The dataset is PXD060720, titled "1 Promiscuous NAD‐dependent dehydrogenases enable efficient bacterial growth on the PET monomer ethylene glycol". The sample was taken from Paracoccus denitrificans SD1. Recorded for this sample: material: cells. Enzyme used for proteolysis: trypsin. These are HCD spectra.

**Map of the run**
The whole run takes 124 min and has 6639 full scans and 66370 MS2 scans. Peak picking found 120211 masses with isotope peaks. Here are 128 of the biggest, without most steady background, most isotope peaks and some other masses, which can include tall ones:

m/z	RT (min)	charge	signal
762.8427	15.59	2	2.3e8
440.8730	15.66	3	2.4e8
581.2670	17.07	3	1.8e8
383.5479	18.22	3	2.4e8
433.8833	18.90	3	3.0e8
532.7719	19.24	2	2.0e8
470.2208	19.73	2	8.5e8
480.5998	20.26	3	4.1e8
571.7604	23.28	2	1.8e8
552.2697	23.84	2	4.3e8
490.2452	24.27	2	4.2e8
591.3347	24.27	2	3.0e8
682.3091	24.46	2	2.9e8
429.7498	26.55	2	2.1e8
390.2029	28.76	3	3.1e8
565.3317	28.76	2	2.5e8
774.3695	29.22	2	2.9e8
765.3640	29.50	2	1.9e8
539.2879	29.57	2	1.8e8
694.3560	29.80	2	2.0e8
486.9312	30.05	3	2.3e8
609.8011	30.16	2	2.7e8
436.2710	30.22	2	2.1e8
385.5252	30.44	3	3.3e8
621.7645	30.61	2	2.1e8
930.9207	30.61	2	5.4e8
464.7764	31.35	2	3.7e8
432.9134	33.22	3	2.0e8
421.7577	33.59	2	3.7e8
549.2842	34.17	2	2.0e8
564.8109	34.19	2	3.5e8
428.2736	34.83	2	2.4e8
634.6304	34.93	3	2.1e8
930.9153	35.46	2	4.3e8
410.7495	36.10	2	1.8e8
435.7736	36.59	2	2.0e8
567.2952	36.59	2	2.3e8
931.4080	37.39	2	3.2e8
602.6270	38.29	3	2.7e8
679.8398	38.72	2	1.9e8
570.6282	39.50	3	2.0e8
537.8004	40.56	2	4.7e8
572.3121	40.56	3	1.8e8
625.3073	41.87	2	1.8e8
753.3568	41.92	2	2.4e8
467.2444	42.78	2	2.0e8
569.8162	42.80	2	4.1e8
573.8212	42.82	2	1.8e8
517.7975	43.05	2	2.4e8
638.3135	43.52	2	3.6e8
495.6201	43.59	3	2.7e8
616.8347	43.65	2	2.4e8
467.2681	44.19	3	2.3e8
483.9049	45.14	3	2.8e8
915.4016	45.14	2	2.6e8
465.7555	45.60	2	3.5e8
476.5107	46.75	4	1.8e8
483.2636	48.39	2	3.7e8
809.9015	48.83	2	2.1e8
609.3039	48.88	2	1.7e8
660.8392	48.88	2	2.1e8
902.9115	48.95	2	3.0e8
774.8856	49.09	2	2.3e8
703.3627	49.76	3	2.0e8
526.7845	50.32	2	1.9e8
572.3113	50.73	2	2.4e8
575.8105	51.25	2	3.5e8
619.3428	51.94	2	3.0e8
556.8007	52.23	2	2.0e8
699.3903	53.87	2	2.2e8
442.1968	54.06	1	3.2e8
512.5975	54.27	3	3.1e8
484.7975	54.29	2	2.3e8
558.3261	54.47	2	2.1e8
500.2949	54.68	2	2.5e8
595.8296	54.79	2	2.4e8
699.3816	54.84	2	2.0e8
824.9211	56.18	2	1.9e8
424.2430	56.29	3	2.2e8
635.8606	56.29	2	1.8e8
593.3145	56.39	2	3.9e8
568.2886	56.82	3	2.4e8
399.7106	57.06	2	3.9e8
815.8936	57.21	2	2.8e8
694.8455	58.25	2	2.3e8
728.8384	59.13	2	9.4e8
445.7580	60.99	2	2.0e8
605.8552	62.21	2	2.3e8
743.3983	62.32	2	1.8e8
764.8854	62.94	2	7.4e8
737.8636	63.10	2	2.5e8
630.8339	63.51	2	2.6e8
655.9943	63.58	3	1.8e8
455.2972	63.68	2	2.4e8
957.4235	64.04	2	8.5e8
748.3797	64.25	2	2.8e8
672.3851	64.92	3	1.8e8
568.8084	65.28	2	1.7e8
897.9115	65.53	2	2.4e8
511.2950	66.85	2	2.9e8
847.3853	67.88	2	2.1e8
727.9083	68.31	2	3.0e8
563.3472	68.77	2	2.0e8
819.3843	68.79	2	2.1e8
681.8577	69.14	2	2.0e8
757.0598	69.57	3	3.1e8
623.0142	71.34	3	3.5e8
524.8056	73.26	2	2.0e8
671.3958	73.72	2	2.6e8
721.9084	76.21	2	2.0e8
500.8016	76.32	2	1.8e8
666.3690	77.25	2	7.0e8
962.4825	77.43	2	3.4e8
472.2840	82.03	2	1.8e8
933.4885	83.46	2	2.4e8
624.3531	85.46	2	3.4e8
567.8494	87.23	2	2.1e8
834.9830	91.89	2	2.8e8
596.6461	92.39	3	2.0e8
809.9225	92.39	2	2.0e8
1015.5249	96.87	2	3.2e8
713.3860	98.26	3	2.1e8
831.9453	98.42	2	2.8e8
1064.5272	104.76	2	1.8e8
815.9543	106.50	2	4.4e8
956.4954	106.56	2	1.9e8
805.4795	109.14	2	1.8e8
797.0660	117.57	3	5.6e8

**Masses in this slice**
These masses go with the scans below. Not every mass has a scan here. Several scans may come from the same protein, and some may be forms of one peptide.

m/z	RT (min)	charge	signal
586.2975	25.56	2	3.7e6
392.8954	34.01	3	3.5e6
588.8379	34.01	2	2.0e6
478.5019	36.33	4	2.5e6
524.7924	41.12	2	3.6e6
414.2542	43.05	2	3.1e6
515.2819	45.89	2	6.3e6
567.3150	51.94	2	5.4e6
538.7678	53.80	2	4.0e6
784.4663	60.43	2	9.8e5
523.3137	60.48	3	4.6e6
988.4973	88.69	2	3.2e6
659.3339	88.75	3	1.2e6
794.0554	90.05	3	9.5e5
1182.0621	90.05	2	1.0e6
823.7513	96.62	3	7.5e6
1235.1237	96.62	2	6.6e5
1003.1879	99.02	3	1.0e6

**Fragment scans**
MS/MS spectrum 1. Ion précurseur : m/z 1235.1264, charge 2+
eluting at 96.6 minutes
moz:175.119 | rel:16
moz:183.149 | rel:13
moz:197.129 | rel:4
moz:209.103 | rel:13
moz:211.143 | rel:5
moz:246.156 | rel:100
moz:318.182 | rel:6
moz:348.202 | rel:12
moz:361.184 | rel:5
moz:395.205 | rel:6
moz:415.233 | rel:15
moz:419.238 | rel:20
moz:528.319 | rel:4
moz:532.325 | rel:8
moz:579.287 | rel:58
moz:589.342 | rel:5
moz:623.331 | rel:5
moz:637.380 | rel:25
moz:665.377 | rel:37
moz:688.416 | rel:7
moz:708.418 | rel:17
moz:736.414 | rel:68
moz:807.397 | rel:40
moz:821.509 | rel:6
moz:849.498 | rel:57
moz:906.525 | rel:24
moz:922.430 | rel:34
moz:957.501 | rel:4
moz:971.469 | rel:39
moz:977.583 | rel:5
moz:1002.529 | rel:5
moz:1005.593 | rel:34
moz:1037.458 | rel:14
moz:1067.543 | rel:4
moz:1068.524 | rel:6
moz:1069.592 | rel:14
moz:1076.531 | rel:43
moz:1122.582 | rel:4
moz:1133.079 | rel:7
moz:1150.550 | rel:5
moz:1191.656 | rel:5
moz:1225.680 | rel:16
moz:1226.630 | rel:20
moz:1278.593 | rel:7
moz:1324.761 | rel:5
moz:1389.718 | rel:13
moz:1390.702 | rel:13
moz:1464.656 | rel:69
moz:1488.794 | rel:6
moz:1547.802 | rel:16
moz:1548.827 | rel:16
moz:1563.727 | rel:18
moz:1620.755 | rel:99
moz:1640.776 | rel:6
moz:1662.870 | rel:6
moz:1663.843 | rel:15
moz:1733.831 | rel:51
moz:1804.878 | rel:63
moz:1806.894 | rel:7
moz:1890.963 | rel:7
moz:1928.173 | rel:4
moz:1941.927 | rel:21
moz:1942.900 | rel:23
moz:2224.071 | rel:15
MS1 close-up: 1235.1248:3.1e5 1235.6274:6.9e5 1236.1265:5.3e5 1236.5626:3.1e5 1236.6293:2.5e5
Peak assignments: 175.12 y1, 183.15 int(LP-CO), 209.10 int(HA), 211.14 int(LP), 246.16 y2, 318.18 b3, 348.20 int(PIH), 361.18 y3, 415.23 b4, 419.24 int(PIHA), 528.32 b5, 532.33 int(PIHAI), 579.29 y5, 589.34 int(PIHAIG), 637.38 a6, 665.38 b6, 708.42 a7, 736.41 b7, 807.40 y7, 849.50 b8, 906.53 b9, 922.43 y8, 971.47 y18^2+, 1005.59 b10, 1037.46 y9, 1067.54 y20-H2O^2+, 1076.53 y20^2+, 1133.08 y21^2+, 1150.55 y10, 1191.66 b12, 1278.59 y11, 1464.66 y13, 1547.80 b15, 1563.73 y14, 1620.76 y15, 1662.87 b16, 1733.83 y16, 1804.88 y17, 1890.96 b18, 1941.93 y18, 2224.07 b21
Peptide: FGLPIHAIGVGEQIDDLDAFDAR (very strong)
Source protein: Signal recognition particle receptor FtsY (ftsY, A1B3C1)

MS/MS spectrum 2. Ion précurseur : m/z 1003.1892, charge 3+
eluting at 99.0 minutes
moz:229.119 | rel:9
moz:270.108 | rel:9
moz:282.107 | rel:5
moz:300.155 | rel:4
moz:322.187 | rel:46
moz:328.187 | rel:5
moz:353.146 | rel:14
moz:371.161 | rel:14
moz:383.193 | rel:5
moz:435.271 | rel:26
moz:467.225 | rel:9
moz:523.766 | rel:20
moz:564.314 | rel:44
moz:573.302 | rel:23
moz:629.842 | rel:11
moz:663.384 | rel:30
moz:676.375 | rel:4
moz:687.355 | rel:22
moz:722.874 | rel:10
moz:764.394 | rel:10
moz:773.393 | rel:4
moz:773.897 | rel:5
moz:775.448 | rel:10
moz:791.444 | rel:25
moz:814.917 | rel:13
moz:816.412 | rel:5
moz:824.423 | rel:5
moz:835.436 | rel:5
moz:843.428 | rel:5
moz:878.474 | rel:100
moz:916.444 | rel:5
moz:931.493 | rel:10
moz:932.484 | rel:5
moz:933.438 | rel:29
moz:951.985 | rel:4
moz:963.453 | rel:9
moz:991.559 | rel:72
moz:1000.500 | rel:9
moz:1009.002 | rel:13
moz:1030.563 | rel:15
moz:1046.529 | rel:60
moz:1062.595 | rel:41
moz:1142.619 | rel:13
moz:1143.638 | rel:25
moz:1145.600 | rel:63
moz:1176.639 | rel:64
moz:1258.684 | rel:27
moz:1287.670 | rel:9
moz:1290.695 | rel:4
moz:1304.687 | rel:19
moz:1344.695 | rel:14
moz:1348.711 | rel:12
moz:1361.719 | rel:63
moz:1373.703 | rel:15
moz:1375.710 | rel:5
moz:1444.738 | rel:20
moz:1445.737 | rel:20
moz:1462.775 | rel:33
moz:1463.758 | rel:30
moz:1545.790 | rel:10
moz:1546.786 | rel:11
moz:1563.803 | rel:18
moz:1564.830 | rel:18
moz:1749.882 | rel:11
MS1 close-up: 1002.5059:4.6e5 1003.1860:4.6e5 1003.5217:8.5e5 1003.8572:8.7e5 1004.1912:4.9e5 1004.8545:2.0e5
Peak assignments: 229.12 int(LD), 282.11 b3-H2O, 300.16 int(LDA), 322.19 y2, 328.19 int(VLD), 353.15 b4-H2O, 371.16 b4, 435.27 y3, 467.23 b9^2+, 523.77 b10^2+, 564.31 y4, 573.30 b11^2+, 629.84 b12^2+, 663.38 y5, 676.38 int(PHNTLL), 687.36 b13^2+, 722.87 b14^2+, 764.39 b15-H2O^2+, 773.39 b15^2+, 773.90 y14-NH3^2+, 791.44 y6, 814.92 b16-H2O^2+, 843.43 b17-H2O^2+, 878.47 y7, 933.44 b9, 991.56 y8, 1000.50 b20-NH3^2+, 1009.00 b20^2+, 1046.53 b10, 1062.60 y9, 1145.60 b11, 1176.64 y10, 1258.68 b12, 1287.67 y11-NH3, 1304.69 y11, 1344.70 y12-NH3, 1361.72 y12, 1373.70 b13, 1444.74 b14, 1445.74 y13-NH3, 1462.78 y13, 1545.79 b15, 1546.79 y14-NH3, 1563.80 y14, 1749.88 y16
Peptide: DPSAPHNTLLVLDATTGQNALSQVEIFR (very strong)
Source protein: Signal recognition particle receptor FtsY (ftsY, A1B3C1)

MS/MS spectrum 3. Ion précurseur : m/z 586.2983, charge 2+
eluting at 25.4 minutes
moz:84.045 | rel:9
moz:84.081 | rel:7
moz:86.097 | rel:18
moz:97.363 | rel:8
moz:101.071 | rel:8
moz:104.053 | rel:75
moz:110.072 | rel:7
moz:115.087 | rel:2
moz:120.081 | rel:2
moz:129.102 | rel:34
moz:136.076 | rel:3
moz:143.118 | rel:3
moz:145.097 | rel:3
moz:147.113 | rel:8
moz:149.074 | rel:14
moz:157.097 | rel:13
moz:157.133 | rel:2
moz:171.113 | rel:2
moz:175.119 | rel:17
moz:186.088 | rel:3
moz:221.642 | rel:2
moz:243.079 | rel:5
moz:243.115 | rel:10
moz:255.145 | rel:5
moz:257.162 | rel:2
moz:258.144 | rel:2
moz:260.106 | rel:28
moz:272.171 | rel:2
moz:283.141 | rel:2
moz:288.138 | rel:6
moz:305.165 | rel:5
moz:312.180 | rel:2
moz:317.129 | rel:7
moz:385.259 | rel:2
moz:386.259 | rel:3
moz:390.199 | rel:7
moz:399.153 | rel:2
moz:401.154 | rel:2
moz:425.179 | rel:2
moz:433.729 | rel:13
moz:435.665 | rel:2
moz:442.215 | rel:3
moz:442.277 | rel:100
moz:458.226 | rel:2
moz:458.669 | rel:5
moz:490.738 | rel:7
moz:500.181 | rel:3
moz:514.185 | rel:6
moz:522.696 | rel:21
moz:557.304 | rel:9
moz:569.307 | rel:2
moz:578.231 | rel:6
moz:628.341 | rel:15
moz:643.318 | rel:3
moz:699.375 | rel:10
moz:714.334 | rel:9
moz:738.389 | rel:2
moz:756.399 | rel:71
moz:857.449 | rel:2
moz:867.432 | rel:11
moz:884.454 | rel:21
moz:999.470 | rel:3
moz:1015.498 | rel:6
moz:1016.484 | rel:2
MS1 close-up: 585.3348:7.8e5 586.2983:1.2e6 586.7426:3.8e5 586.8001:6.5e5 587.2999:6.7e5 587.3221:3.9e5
Peak assignments: 84.05 Imm-Q-NH3, 101.07 Imm-Q, 104.05 Imm-M, 129.10 a2, 143.12 int(AV-CO), 157.10 b2, 171.11 int(AV), 175.12 y1, 186.09 int(QG), 257.16 y2-NH3, 260.11 int(MQ), 288.14 b3, 317.13 int(MQG), 433.73 y9-H2O^2+, 442.28 y4, 557.30 y5, 628.34 y6, 699.38 y7, 738.39 y8-H2O, 756.40 y8, 867.43 y9-NH3, 884.45 y9, 1015.50 y10
Peptide: GVMQGAADPAVR (very strong)
Source protein: DNA polymerase I (polA, A1B356)

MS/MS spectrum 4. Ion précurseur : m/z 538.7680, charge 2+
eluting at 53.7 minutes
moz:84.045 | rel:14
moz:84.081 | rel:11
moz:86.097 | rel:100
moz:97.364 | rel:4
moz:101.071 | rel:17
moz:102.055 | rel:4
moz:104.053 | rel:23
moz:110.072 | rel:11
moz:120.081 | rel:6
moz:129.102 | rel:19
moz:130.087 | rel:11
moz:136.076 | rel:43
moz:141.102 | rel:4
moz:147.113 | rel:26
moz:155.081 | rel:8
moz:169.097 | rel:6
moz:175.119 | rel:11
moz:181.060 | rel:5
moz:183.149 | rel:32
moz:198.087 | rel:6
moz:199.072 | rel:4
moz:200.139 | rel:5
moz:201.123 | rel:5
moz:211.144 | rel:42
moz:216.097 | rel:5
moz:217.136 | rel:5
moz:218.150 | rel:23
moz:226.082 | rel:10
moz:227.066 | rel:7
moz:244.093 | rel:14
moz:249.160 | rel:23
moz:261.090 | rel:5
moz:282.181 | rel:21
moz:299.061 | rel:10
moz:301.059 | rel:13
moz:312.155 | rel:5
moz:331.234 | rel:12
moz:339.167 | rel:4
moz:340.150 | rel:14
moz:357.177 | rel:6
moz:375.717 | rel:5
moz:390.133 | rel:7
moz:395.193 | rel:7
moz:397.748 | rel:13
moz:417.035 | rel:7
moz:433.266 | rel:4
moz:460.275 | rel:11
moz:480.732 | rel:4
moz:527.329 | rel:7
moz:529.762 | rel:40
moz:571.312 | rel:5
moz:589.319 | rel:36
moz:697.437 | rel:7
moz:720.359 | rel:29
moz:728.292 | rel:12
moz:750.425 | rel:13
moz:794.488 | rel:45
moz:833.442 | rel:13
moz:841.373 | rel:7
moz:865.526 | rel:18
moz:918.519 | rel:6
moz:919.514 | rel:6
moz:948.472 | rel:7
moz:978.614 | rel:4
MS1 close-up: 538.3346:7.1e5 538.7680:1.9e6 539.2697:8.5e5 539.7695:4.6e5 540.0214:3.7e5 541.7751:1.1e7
Peak assignments: 84.05 Imm-E-H2O, 84.08 Imm-K-NH3, 86.10 Imm-L/I, 101.07 a1, 102.06 Imm-E, 104.05 Imm-M, 129.10 y1-H2O, 130.09 y1-NH3, 147.11 y1, 200.14 y2-H2O, 201.12 y2-NH3, 216.10 a2, 218.15 y2, 226.08 b2-H2O, 227.07 b2-NH3, 244.09 b2, 261.09 int(ME), 331.23 y3, 339.17 b3-H2O, 340.15 b3-NH3, 357.18 b3, 390.13 int(MEE), 460.28 y4, 529.76 prec-H2O^2+, 571.31 y5-H2O, 589.32 y5, 720.36 y6, 728.29 b6-H2O, 833.44 y7, 841.37 b7-H2O, 948.47 y8
Peptide: QDLMEELAK (very strong)
Source protein: Signal recognition particle receptor FtsY (ftsY, A1B3C1)

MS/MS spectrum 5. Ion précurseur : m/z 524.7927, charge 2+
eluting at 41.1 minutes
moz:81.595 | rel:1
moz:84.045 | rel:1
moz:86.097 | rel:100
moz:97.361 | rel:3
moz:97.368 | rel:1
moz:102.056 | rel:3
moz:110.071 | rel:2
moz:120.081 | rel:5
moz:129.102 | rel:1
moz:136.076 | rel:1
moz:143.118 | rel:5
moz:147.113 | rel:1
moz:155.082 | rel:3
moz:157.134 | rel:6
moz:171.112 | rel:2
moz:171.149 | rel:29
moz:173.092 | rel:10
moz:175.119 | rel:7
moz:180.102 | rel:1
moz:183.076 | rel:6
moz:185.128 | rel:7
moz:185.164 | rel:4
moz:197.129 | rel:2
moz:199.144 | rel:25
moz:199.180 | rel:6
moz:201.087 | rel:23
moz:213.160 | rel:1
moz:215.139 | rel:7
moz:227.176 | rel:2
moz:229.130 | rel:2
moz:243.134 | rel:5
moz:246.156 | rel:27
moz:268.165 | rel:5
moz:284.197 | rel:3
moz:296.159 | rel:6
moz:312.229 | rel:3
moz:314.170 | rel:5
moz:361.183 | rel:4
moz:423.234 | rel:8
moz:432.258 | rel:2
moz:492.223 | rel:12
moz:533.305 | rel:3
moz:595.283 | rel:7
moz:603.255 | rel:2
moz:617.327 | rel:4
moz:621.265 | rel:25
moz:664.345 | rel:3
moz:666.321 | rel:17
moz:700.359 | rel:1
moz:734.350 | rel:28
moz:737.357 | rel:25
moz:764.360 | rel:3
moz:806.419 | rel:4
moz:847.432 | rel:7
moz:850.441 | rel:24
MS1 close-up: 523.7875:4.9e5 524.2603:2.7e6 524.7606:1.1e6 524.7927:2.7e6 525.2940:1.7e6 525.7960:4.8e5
Peak assignments: 86.10 Imm-L/I, 120.08 Imm-F, 157.13 int(IA-CO), 171.15 a2, 175.12 y1, 185.13 int(IA), 185.16 int(VI-CO), 199.14 b2, 213.16 int(VI), 284.20 int(VIA), 312.23 b3, 423.23 y3, 595.28 y5, 666.32 y6, 737.36 y7, 850.44 y8
Peptide: VVIAAGDTFR (very strong)
Source protein: Signal recognition particle receptor FtsY (ftsY, A1B3C1)
Probable co-eluting peptide: EAILEMDAR/2 at m/z 524.26, with 201.09 b2, 246.16 y2, 314.17 b3, 361.18 y3, 492.22 y4, 621.27 y5, 734.35 y6, 847.43 y7

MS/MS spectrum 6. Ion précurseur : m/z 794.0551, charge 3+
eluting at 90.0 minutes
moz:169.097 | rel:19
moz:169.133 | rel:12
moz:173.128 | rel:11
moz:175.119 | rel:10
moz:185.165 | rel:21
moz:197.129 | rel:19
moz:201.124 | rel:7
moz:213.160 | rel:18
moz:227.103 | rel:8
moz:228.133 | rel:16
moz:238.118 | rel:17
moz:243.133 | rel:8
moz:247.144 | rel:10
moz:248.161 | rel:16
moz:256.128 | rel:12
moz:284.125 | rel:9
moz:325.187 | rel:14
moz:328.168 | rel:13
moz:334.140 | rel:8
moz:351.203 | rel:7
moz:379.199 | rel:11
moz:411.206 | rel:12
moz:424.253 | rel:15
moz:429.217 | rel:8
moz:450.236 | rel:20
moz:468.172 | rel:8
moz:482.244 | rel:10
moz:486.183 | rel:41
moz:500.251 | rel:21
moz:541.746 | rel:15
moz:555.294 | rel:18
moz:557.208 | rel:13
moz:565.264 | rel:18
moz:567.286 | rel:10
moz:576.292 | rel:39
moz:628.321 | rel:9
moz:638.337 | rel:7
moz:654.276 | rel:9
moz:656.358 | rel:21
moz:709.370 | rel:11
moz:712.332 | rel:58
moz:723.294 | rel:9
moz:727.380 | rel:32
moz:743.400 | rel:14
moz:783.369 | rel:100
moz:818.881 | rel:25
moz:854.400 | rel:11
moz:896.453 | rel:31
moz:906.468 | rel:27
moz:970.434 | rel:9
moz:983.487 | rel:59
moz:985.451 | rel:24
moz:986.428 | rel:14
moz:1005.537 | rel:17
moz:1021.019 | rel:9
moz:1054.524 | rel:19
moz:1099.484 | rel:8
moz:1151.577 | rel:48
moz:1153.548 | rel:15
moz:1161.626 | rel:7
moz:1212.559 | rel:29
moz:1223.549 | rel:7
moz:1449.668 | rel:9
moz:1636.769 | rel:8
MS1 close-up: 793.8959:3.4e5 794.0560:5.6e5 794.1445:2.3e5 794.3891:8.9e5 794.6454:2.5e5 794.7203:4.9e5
Peak assignments: 169.10 int(PA), 169.13 int(VP-CO), 173.13 int(SL-CO), 197.13 int(VP), 201.12 int(SL), 228.13 b3, 238.12 int(PAS-H2O), 248.16 y2, 256.13 int(PAS), 284.13 int(DPA), 325.19 b4, 328.17 int(PVM), 334.14 int(AFD), 379.20 y3, 424.25 b5, 429.22 int(PVMT), 450.24 y4, 500.25 int(PVMTA), 555.29 b6, 565.26 y5, 567.29 y11-H2O^2+, 576.29 y11^2+, 638.34 b7-H2O, 709.37 b8-H2O, 712.33 y6, 727.38 b8, 783.37 y7, 896.45 y8, 983.49 y9, 1054.52 y10, 1151.58 y11
Peptide: AGVPVMTAP(+15.99)EGSDPASLAFDAMTK with an M+1 precursor (strong)
Source protein: Signal recognition particle receptor FtsY (ftsY, A1B3C1)

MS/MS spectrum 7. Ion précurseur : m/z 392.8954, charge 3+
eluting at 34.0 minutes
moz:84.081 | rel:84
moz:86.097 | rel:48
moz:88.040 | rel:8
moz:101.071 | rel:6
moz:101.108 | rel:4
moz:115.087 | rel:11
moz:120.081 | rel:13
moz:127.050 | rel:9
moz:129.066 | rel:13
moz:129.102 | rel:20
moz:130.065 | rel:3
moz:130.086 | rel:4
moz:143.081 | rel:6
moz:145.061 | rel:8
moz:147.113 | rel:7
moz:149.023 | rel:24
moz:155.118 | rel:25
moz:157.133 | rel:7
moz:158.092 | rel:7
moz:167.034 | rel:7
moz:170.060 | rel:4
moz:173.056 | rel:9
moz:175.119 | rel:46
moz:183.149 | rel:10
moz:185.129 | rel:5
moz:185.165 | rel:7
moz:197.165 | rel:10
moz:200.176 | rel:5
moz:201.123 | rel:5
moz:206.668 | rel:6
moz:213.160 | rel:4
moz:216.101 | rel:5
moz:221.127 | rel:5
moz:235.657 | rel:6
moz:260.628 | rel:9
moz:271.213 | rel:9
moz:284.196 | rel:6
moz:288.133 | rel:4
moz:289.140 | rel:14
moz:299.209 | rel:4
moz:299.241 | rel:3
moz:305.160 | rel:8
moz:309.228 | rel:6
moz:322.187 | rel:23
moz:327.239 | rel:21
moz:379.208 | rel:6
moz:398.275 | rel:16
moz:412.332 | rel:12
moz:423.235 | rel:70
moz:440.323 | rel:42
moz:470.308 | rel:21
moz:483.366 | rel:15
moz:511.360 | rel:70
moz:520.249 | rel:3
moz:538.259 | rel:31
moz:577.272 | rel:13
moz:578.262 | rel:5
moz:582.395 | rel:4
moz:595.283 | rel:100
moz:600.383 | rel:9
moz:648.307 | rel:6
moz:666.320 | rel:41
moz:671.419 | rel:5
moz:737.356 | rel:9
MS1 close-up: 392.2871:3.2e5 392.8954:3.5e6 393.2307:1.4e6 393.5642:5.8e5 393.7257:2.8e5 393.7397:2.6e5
Against scan 5, this peptide measures about 128.09 Da heavier. The peaks in common include scan 5's y1, y3, y5, y6 and y7. Moved by the same mass: that scan's b2 to 327.24 (b3 here), b3 to 440.32 (b4 here).
Peak assignments: 84.08 Imm-K-NH3, 86.10 Imm-L/I, 88.04 Imm-D, 101.07 int(AG-CO), 101.11 a1, 115.09 int(AA-CO), 120.08 Imm-F, 129.07 int(AG), 143.08 int(AA), 145.06 int(GD-CO), 155.12 b3-H2O^2+, 157.13 int(IA-CO), 158.09 y1-NH3, 173.06 int(GD), 175.12 y1, 185.13 int(IA), 185.17 int(VI-CO), 200.18 a2, 213.16 int(VI), 260.63 y4-H2O^2+, 284.20 int(VIA), 289.14 y5-H2O^2+, 299.24 a3, 305.16 y2-NH3, 309.23 b3-H2O, 322.19 y2, 327.24 b3, 423.24 y3, 440.32 b4, 483.37 a5, 511.36 b5, 520.25 y4-H2O, 538.26 y4, 577.27 y5-H2O, 578.26 y5-NH3, 582.40 b6, 595.28 y5, 648.31 y6-H2O, 666.32 y6, 737.36 y7
Peptide: KVVIAAGDTFR (very strong)
Source protein: Signal recognition particle receptor FtsY (ftsY, A1B3C1)

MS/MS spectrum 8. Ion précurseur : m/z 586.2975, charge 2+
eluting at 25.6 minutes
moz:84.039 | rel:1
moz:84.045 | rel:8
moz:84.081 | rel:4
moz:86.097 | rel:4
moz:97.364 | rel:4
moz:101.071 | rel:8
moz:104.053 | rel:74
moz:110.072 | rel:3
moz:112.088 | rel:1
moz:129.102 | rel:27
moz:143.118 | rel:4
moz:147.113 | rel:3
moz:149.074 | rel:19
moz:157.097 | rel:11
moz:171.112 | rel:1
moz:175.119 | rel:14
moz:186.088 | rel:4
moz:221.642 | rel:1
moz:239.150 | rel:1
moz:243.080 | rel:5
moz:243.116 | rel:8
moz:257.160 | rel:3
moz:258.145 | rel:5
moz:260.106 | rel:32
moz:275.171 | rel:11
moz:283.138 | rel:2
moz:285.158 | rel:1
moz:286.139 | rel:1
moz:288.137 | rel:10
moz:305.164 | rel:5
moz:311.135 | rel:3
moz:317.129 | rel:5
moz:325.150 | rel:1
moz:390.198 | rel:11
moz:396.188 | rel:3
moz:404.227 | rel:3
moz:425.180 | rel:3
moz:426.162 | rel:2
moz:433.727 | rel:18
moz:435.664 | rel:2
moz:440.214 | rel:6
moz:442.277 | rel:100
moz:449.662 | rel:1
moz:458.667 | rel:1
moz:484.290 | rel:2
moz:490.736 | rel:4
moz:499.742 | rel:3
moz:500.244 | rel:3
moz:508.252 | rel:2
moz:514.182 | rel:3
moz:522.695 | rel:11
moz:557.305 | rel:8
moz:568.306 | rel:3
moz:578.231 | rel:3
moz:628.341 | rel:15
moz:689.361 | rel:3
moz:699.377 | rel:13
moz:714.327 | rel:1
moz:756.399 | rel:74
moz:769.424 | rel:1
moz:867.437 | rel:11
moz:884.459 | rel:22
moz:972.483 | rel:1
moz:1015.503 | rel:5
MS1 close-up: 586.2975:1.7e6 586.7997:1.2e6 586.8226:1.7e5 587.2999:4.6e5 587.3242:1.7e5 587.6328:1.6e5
The same precursor as scan 3 and at about the same time. The peaks in common include that scan's y1, y4, y5, y6, y7, y8, y9 and y10.
Peak assignments: 84.05 Imm-Q-NH3, 101.07 Imm-Q, 104.05 Imm-M, 112.09 Imm-R-NH3, 129.10 a2, 143.12 int(AV-CO), 157.10 b2, 171.11 int(AV), 175.12 y1, 186.09 int(QG), 257.16 y2-NH3, 260.11 int(MQ), 288.14 b3, 317.13 int(MQG), 433.73 y9-H2O^2+, 442.28 y4, 499.74 y10-NH3^2+, 500.24 y10-NH3^2+ iso1, 508.25 y10^2+, 557.31 y5, 628.34 y6, 699.38 y7, 756.40 y8, 867.44 y9-NH3, 884.46 y9, 1015.50 y10
Peptide: GVMQGAADPAVR (very strong)
Source protein: DNA polymerase I (polA, A1B356)

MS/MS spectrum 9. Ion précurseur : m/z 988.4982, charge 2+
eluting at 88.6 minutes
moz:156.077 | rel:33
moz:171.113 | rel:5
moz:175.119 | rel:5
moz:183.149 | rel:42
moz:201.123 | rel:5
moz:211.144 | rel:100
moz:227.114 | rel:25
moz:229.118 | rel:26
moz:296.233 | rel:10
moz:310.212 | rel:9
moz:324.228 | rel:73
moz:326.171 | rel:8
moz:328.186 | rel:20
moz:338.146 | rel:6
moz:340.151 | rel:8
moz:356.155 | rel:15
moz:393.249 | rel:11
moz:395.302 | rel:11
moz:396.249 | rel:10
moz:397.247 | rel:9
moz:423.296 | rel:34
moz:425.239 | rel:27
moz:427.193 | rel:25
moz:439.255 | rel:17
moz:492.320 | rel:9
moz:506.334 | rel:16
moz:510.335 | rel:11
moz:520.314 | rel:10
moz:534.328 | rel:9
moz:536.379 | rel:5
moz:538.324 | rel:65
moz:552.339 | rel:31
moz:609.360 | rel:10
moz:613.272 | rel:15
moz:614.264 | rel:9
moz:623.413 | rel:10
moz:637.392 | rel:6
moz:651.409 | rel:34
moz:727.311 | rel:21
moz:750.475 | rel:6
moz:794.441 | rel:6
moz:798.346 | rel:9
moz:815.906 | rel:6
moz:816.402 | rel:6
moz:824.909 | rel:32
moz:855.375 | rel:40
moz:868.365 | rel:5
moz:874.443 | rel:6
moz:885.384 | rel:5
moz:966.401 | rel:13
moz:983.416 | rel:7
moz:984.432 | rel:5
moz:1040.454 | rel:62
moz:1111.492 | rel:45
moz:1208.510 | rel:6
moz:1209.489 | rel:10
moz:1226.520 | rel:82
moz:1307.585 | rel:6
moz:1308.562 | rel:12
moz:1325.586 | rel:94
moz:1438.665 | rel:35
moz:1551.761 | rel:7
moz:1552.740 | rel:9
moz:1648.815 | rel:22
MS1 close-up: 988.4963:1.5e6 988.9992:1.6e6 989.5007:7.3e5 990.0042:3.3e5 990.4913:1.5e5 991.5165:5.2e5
Peak assignments: 156.08 y1, 183.15 int(PL-CO), 201.12 a2, 211.14 int(PL), 227.11 y2, 229.12 b2, 310.21 int(VPL), 324.23 int(PLI), 328.19 b3, 338.15 y3-H2O, 356.16 y3, 397.25 a4, 423.30 int(VPLI), 425.24 b4, 427.19 y4, 520.31 b5-H2O, 538.32 b5, 609.36 int(PLIVDA), 613.27 y5, 623.41 a6, 651.41 b6, 727.31 y6, 750.48 b7, 798.35 y7, 815.91 y16-H2O^2+, 816.40 y16-NH3^2+, 824.91 y16^2+, 855.38 y8, 874.44 y17^2+, 966.40 y9-NH3, 1040.45 y10, 1111.49 y11, 1208.51 y12-H2O, 1209.49 y12-NH3, 1226.52 y12, 1307.59 y13-H2O, 1308.56 y13-NH3, 1325.59 y13, 1438.67 y14, 1551.76 y15, 1648.82 y16
Peptide: LDVPLIVDAGQGANWAEAH (very strong)
Source protein: DNA polymerase I (polA, A1B356)

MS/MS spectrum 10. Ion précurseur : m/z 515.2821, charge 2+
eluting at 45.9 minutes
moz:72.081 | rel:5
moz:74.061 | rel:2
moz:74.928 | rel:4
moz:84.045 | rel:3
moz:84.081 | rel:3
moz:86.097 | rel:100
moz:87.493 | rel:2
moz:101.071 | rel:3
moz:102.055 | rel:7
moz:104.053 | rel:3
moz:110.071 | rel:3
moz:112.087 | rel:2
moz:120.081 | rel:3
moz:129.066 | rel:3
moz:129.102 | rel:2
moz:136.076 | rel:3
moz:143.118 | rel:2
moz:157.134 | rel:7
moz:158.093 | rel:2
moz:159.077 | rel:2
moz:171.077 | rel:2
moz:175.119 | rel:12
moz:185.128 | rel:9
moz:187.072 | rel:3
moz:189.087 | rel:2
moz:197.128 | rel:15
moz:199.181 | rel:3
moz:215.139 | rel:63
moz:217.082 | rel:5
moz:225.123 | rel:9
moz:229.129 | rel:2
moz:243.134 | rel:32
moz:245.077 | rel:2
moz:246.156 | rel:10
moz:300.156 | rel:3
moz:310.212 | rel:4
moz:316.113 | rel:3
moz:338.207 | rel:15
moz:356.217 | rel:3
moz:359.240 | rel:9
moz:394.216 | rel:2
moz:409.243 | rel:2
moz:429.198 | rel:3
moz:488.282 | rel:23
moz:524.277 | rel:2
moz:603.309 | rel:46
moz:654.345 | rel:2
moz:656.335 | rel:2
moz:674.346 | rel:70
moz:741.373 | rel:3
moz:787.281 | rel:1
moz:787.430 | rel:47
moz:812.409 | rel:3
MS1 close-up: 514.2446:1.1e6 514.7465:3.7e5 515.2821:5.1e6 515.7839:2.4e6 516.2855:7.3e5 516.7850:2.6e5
Peak assignments: 84.05 Imm-E-H2O, 86.10 Imm-L/I, 102.06 a1, 112.09 Imm-R-NH3, 157.13 int(LA-CO), 158.09 y1-NH3, 159.08 int(AD-CO), 175.12 y1, 185.13 int(LA), 187.07 int(AD), 215.14 a2, 217.08 int(DE-CO), 225.12 b2-H2O, 229.13 y2-NH3, 243.13 b2, 245.08 int(DE), 246.16 y2, 300.16 int(LAD), 316.11 int(ADE), 338.21 b3-H2O, 356.22 b3, 359.24 y3, 394.22 y7^2+, 409.24 b4-H2O, 429.20 int(LADE), 488.28 y4, 603.31 y5, 656.34 y6-H2O, 674.35 y6, 787.43 y7
Peptide: ELLADEIAR (very strong)
Source protein: Signal recognition particle receptor FtsY (ftsY, A1B3C1)

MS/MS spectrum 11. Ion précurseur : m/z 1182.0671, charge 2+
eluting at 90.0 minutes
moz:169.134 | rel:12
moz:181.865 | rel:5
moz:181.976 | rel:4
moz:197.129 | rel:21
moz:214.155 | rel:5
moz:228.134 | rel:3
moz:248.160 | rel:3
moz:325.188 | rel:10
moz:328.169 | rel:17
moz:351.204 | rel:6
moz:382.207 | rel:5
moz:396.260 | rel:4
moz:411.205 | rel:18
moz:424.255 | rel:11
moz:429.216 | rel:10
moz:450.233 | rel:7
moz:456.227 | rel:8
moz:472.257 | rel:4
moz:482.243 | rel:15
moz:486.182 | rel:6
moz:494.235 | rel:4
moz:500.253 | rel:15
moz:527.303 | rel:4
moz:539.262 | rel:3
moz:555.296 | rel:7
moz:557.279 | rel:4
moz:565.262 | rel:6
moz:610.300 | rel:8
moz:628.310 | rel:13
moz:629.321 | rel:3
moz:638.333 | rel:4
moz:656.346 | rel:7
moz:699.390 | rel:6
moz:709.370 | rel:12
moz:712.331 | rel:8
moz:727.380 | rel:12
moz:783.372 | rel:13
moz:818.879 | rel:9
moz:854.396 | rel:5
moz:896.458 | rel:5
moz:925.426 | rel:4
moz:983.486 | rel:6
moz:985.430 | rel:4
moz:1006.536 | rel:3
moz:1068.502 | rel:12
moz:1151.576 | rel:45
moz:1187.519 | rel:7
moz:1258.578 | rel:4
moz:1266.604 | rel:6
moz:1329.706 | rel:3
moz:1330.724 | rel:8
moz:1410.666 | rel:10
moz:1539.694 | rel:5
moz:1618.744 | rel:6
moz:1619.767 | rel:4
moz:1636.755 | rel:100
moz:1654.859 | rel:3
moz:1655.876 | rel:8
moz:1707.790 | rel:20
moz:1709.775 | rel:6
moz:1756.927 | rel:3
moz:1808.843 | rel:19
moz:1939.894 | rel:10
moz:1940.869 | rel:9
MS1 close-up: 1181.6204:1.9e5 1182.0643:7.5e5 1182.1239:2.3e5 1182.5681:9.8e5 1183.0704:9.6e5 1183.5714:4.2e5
Peak assignments: 169.13 int(VP-CO), 197.13 int(VP), 228.13 b3, 248.16 y2, 325.19 b4, 328.17 int(PVM), 396.26 a5, 424.26 b5, 429.22 int(PVMT), 450.23 y4, 486.18 int(PEGSD), 500.25 int(PVMTA), 527.30 a6, 555.30 b6, 565.26 y5, 638.33 b7-H2O, 656.35 b7, 699.39 a8, 709.37 b8-H2O, 712.33 y6, 727.38 b8, 783.37 y7, 818.88 y16^2+, 854.40 y17^2+, 896.46 y8, 983.49 y9, 1068.50 y21^2+, 1151.58 y11, 1266.60 y12, 1410.67 y14, 1539.69 y15, 1618.74 y16-H2O, 1636.76 y16, 1707.79 y17, 1808.84 y18, 1939.89 y19
Peptide: AGVPVMTAPEGSDPASLAFDAMTK (very strong)
Source protein: Signal recognition particle receptor FtsY (ftsY, A1B3C1)

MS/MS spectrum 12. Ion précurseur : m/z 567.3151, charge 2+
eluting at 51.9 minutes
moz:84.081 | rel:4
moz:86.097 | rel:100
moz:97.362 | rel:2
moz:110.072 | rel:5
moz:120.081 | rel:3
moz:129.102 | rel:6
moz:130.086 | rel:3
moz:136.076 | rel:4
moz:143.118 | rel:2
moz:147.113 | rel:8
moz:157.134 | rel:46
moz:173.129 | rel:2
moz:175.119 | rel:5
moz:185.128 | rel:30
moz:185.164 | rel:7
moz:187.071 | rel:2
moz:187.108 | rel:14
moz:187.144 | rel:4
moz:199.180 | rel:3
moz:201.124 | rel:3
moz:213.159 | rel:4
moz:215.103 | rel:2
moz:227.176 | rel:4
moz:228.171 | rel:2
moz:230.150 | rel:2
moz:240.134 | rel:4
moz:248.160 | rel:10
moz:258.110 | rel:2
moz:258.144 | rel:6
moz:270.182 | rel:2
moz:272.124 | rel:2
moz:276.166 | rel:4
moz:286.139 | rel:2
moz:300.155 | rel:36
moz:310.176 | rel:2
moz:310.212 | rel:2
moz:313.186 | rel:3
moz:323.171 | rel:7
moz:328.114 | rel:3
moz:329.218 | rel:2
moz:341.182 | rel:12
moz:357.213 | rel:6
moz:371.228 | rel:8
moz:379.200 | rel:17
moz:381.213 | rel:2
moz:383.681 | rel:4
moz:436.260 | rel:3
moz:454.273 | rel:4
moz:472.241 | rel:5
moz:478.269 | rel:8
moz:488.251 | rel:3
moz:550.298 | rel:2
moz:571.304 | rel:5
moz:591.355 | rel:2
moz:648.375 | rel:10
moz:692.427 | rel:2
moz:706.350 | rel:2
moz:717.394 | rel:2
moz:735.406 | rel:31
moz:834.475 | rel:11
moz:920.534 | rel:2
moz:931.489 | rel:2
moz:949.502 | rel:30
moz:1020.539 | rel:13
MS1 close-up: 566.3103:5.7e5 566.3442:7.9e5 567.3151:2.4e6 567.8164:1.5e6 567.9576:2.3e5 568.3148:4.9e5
Peak assignments: 84.08 Imm-K-NH3, 86.10 Imm-L/I, 129.10 y1-H2O, 130.09 y1-NH3, 147.11 y1, 157.13 a2, 185.13 b2, 185.16 int(LV-CO), 187.07 int(AD), 187.11 int(VS), 213.16 int(LV), 215.10 int(DV), 230.15 y2-H2O, 240.13 int(SGL-H2O), 248.16 y2, 258.14 int(SGL), 270.18 int(GLV), 286.14 int(ADV), 300.16 b3, 357.21 int(VSGL), 379.20 y3, 381.21 b4-H2O, 478.27 y4, 591.36 y5, 648.38 y6, 717.39 y7-H2O, 735.41 y7, 834.48 y8, 931.49 y9-H2O, 949.50 y9, 1020.54 y10
Peptide: LADVSGLVMTK (very strong)
Source protein: Signal recognition particle receptor FtsY (ftsY, A1B3C1)

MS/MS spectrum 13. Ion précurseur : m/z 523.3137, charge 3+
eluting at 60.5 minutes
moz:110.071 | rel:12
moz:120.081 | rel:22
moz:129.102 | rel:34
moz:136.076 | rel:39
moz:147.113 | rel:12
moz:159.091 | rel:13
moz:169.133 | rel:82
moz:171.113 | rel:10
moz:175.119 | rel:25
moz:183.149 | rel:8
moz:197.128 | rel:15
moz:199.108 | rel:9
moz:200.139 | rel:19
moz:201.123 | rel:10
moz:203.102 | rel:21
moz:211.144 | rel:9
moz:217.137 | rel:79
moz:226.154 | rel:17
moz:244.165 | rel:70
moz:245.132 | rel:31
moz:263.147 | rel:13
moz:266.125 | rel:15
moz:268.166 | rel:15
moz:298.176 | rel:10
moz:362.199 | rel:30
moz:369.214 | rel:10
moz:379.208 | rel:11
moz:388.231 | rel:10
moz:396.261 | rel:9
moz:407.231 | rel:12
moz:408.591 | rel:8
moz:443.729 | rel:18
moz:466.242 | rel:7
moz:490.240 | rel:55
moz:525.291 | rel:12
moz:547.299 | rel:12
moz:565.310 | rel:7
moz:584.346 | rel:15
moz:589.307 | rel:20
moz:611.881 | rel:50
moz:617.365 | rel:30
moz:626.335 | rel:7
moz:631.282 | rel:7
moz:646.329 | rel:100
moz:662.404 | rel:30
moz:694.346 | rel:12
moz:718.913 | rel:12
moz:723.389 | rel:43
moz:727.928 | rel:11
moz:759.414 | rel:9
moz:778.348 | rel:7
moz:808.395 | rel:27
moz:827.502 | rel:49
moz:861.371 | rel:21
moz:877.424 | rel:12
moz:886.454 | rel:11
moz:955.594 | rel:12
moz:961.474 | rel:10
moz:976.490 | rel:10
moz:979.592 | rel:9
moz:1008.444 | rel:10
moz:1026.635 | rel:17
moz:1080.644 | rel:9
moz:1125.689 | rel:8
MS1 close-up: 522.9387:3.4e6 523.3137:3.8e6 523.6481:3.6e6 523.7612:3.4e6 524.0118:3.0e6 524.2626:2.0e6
Peak assignments: 129.10 y1-H2O, 136.08 Imm-Y, 147.11 y1, 217.14 a2, 226.15 y2-H2O, 244.17 y2, 245.13 b2, 268.17 int(PVA), 298.18 int(TPV), 369.21 int(TPVA), 396.26 int(PVAK), 407.23 y3, 584.35 int(PLPLY), 611.88 y11^2+, 617.37 y5, 662.40 y12^2+, 718.91 y13-H2O^2+, 727.93 y13^2+, 827.50 y7, 955.59 y8, 1026.64 y9
Peptide: IMTPVAKPLPLYPK (very strong)
Source protein: Signal recognition particle receptor FtsY (ftsY, A1B3C1)
Probable co-eluting peptide: AGHLSVENLGVWER/3 at m/z 522.94, with 175.12 y1, 266.13 b3, 379.21 b4, 466.24 b5, 490.24 y3, 565.31 b6, 589.31 y4, 646.33 y5, 694.35 b7, 759.41 y6, 808.40 b8

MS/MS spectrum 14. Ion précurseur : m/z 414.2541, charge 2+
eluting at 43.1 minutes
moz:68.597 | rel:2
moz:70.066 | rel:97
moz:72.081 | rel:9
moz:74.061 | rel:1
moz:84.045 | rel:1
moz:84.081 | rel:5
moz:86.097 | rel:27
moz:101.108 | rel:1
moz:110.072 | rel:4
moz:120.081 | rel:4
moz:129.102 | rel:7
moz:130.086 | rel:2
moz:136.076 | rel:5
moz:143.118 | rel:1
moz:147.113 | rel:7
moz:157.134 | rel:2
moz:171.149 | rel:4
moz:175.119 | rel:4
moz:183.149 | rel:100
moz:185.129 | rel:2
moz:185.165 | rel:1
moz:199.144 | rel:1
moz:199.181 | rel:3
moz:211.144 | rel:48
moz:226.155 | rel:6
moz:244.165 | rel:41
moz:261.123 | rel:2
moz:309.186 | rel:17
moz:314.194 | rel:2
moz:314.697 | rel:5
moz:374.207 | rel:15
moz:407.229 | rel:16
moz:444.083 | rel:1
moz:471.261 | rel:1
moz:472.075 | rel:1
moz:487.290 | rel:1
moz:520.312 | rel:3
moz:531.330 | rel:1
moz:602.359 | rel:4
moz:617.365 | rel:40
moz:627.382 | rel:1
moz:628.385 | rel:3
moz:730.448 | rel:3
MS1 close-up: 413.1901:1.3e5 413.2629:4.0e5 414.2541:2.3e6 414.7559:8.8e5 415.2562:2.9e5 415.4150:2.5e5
Relative to scan 13, this peptide measures about 740.43 Da lighter. Recurring here: scan 13's y1, y2, y3 and y5.
Peak assignments: 70.07 Imm-P, 84.08 Imm-K-NH3, 86.10 Imm-L/I, 101.11 Imm-K, 129.10 y1-H2O, 130.09 y1-NH3, 136.08 Imm-Y, 147.11 y1, 183.15 a2, 211.14 b2, 226.16 y2-H2O, 244.17 y2, 261.12 int(YP), 309.19 y5^2+, 374.21 int(PLY), 407.23 y3, 471.26 int(PLYP), 487.29 int(LPLY), 520.31 y4, 617.37 y5, 730.45 y6
Peptide: PLPLYPK (very strong)
Source protein: Signal recognition particle receptor FtsY (ftsY, A1B3C1)

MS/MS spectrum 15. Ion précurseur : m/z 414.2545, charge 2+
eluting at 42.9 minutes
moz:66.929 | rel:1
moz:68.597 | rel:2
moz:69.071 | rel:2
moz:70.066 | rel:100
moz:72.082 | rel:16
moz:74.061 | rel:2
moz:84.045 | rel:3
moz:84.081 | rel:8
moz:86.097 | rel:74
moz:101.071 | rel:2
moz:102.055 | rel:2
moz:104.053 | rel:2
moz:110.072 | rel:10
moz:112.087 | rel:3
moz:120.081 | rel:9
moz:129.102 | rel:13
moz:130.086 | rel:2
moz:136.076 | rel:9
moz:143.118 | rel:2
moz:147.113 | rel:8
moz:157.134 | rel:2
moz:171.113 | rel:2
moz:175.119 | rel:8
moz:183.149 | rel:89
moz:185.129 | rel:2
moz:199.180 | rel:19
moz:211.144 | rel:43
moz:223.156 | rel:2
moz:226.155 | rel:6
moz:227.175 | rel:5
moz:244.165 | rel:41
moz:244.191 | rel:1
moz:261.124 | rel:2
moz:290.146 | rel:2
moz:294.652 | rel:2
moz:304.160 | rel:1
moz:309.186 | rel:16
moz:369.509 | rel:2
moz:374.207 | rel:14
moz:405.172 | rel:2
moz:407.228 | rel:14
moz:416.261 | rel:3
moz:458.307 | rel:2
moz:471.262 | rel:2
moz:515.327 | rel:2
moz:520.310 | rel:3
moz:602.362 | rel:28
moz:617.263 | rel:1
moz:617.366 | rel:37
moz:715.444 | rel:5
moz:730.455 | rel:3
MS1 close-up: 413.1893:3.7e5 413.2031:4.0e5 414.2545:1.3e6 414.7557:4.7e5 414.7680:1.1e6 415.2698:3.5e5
Same precursor as scan 14 and at about the same time. Recurring here: scan 14's b2, y1, y2, y3, y4, y5, y5^2+ and y6.
Peak assignments: 70.07 Imm-P, 84.08 Imm-K-NH3, 86.10 Imm-L/I, 129.10 y1-H2O, 130.09 y1-NH3, 136.08 Imm-Y, 147.11 y1, 183.15 a2, 211.14 b2, 226.16 y2-H2O, 244.17 y2, 261.12 int(YP), 309.19 y5^2+, 374.21 int(PLY), 407.23 y3, 471.26 int(PLYP), 520.31 y4, 617.37 y5, 730.46 y6
Peptide: PLPLYPK (very strong)
Source protein: Signal recognition particle receptor FtsY (ftsY, A1B3C1)

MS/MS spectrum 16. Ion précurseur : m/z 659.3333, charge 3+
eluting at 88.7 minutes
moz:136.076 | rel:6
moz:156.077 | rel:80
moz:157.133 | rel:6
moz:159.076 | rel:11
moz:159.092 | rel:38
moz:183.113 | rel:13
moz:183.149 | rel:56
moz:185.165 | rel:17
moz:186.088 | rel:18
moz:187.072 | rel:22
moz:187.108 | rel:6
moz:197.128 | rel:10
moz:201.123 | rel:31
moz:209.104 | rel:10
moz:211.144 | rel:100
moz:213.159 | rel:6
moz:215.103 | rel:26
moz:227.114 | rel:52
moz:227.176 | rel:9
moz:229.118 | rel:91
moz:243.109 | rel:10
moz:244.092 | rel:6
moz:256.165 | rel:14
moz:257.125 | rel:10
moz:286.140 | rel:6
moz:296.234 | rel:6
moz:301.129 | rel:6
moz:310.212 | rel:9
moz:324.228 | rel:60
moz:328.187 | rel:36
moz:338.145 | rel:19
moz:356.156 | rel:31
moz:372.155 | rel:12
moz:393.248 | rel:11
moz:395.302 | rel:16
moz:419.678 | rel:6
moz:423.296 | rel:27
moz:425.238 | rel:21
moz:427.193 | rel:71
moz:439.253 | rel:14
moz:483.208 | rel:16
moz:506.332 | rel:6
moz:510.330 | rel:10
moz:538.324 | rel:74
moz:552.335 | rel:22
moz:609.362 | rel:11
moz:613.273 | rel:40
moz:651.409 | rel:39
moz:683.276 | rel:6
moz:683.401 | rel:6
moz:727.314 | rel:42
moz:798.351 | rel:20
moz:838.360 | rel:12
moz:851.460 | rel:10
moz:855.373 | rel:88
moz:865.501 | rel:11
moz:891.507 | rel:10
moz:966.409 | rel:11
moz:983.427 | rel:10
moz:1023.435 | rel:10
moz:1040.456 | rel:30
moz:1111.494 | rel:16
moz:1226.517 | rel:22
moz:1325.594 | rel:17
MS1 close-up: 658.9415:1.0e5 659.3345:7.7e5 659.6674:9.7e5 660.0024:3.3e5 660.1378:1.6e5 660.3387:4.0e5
Same neutral mass as scan 9, in a different charge state and at about the same time. Recurring here: scan 9's y5, y6, y7, y8, y10, y11, y12 and y13.
Peak assignments: 156.08 y1, 159.08 int(DA-CO), 159.09 Imm-W, 183.15 int(PL-CO), 185.17 int(IV-CO), 186.09 int(GQ), 187.07 int(DA), 187.11 int(DV-CO), 197.13 int(VP), 201.12 a2, 209.10 y2-H2O, 211.14 int(PL), 213.16 int(IV), 215.10 int(DV), 227.11 y2, 227.18 int(LI), 229.12 b2, 243.11 int(GQG), 244.09 int(DAG), 257.13 int(AGQ), 286.14 int(VDA), 301.13 int(NW), 310.21 int(VPL), 324.23 int(PLI), 328.19 b3, 338.15 y3-H2O, 356.16 y3, 419.68 y8-NH3^2+, 423.30 int(VPLI), 425.24 b4, 427.19 y4, 483.21 y9-H2O^2+, 510.33 a5, 538.32 b5, 609.36 int(PLIVDA), 613.27 y5, 651.41 b6, 727.31 y6, 798.35 y7, 855.37 y8, 865.50 b8, 966.41 y9-NH3, 983.43 y9, 1023.44 y10-NH3, 1040.46 y10, 1111.49 y11, 1226.52 y12, 1325.59 y13
Peptide: LDVPLIVDAGQGANWAEAH (very strong)
Source protein: DNA polymerase I (polA, A1B356)

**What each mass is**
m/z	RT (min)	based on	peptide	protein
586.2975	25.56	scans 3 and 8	GVMQGAADPAVR	polA
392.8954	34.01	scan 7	KVVIAAGDTFR	ftsY
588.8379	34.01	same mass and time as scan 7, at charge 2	KVVIAAGDTFR	ftsY
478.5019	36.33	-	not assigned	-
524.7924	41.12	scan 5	VVIAAGDTFR	ftsY
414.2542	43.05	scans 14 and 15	PLPLYPK	ftsY
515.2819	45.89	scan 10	ELLADEIAR	ftsY
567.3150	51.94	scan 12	LADVSGLVMTK	ftsY
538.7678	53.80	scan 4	QDLMEELAK	ftsY
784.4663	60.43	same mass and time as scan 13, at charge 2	IMTPVAKPLPLYPK	ftsY
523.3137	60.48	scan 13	IMTPVAKPLPLYPK	ftsY
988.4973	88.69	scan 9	LDVPLIVDAGQGANWAEAH	polA
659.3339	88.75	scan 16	LDVPLIVDAGQGANWAEAH	polA
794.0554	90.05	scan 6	AGVPVMTAP(+15.99)EGSDPASLAFDAMTK with an M+1 precursor	ftsY
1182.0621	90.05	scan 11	AGVPVMTAPEGSDPASLAFDAMTK	ftsY
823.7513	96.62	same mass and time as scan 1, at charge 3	FGLPIHAIGVGEQIDDLDAFDAR	ftsY
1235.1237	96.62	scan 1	FGLPIHAIGVGEQIDDLDAFDAR	ftsY
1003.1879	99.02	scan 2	DPSAPHNTLLVLDATTGQNALSQVEIFR	ftsY

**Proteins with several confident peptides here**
- Scans 1, 2, 4, 5, 6, 7, 10, 11, 12, 13, 14 and 15: 10 peptides of Signal recognition particle receptor FtsY (ftsY, A1B3C1). These scans cover residues 118-140, 172-182, 196-219, 240-248, 257-284, 286-296 and 313-335 of its 346 residues.
- Scans 3, 8, 9 and 16: 2 peptides of DNA polymerase I (polA, A1B356). These scans cover residues 910-940 of its 940 residues.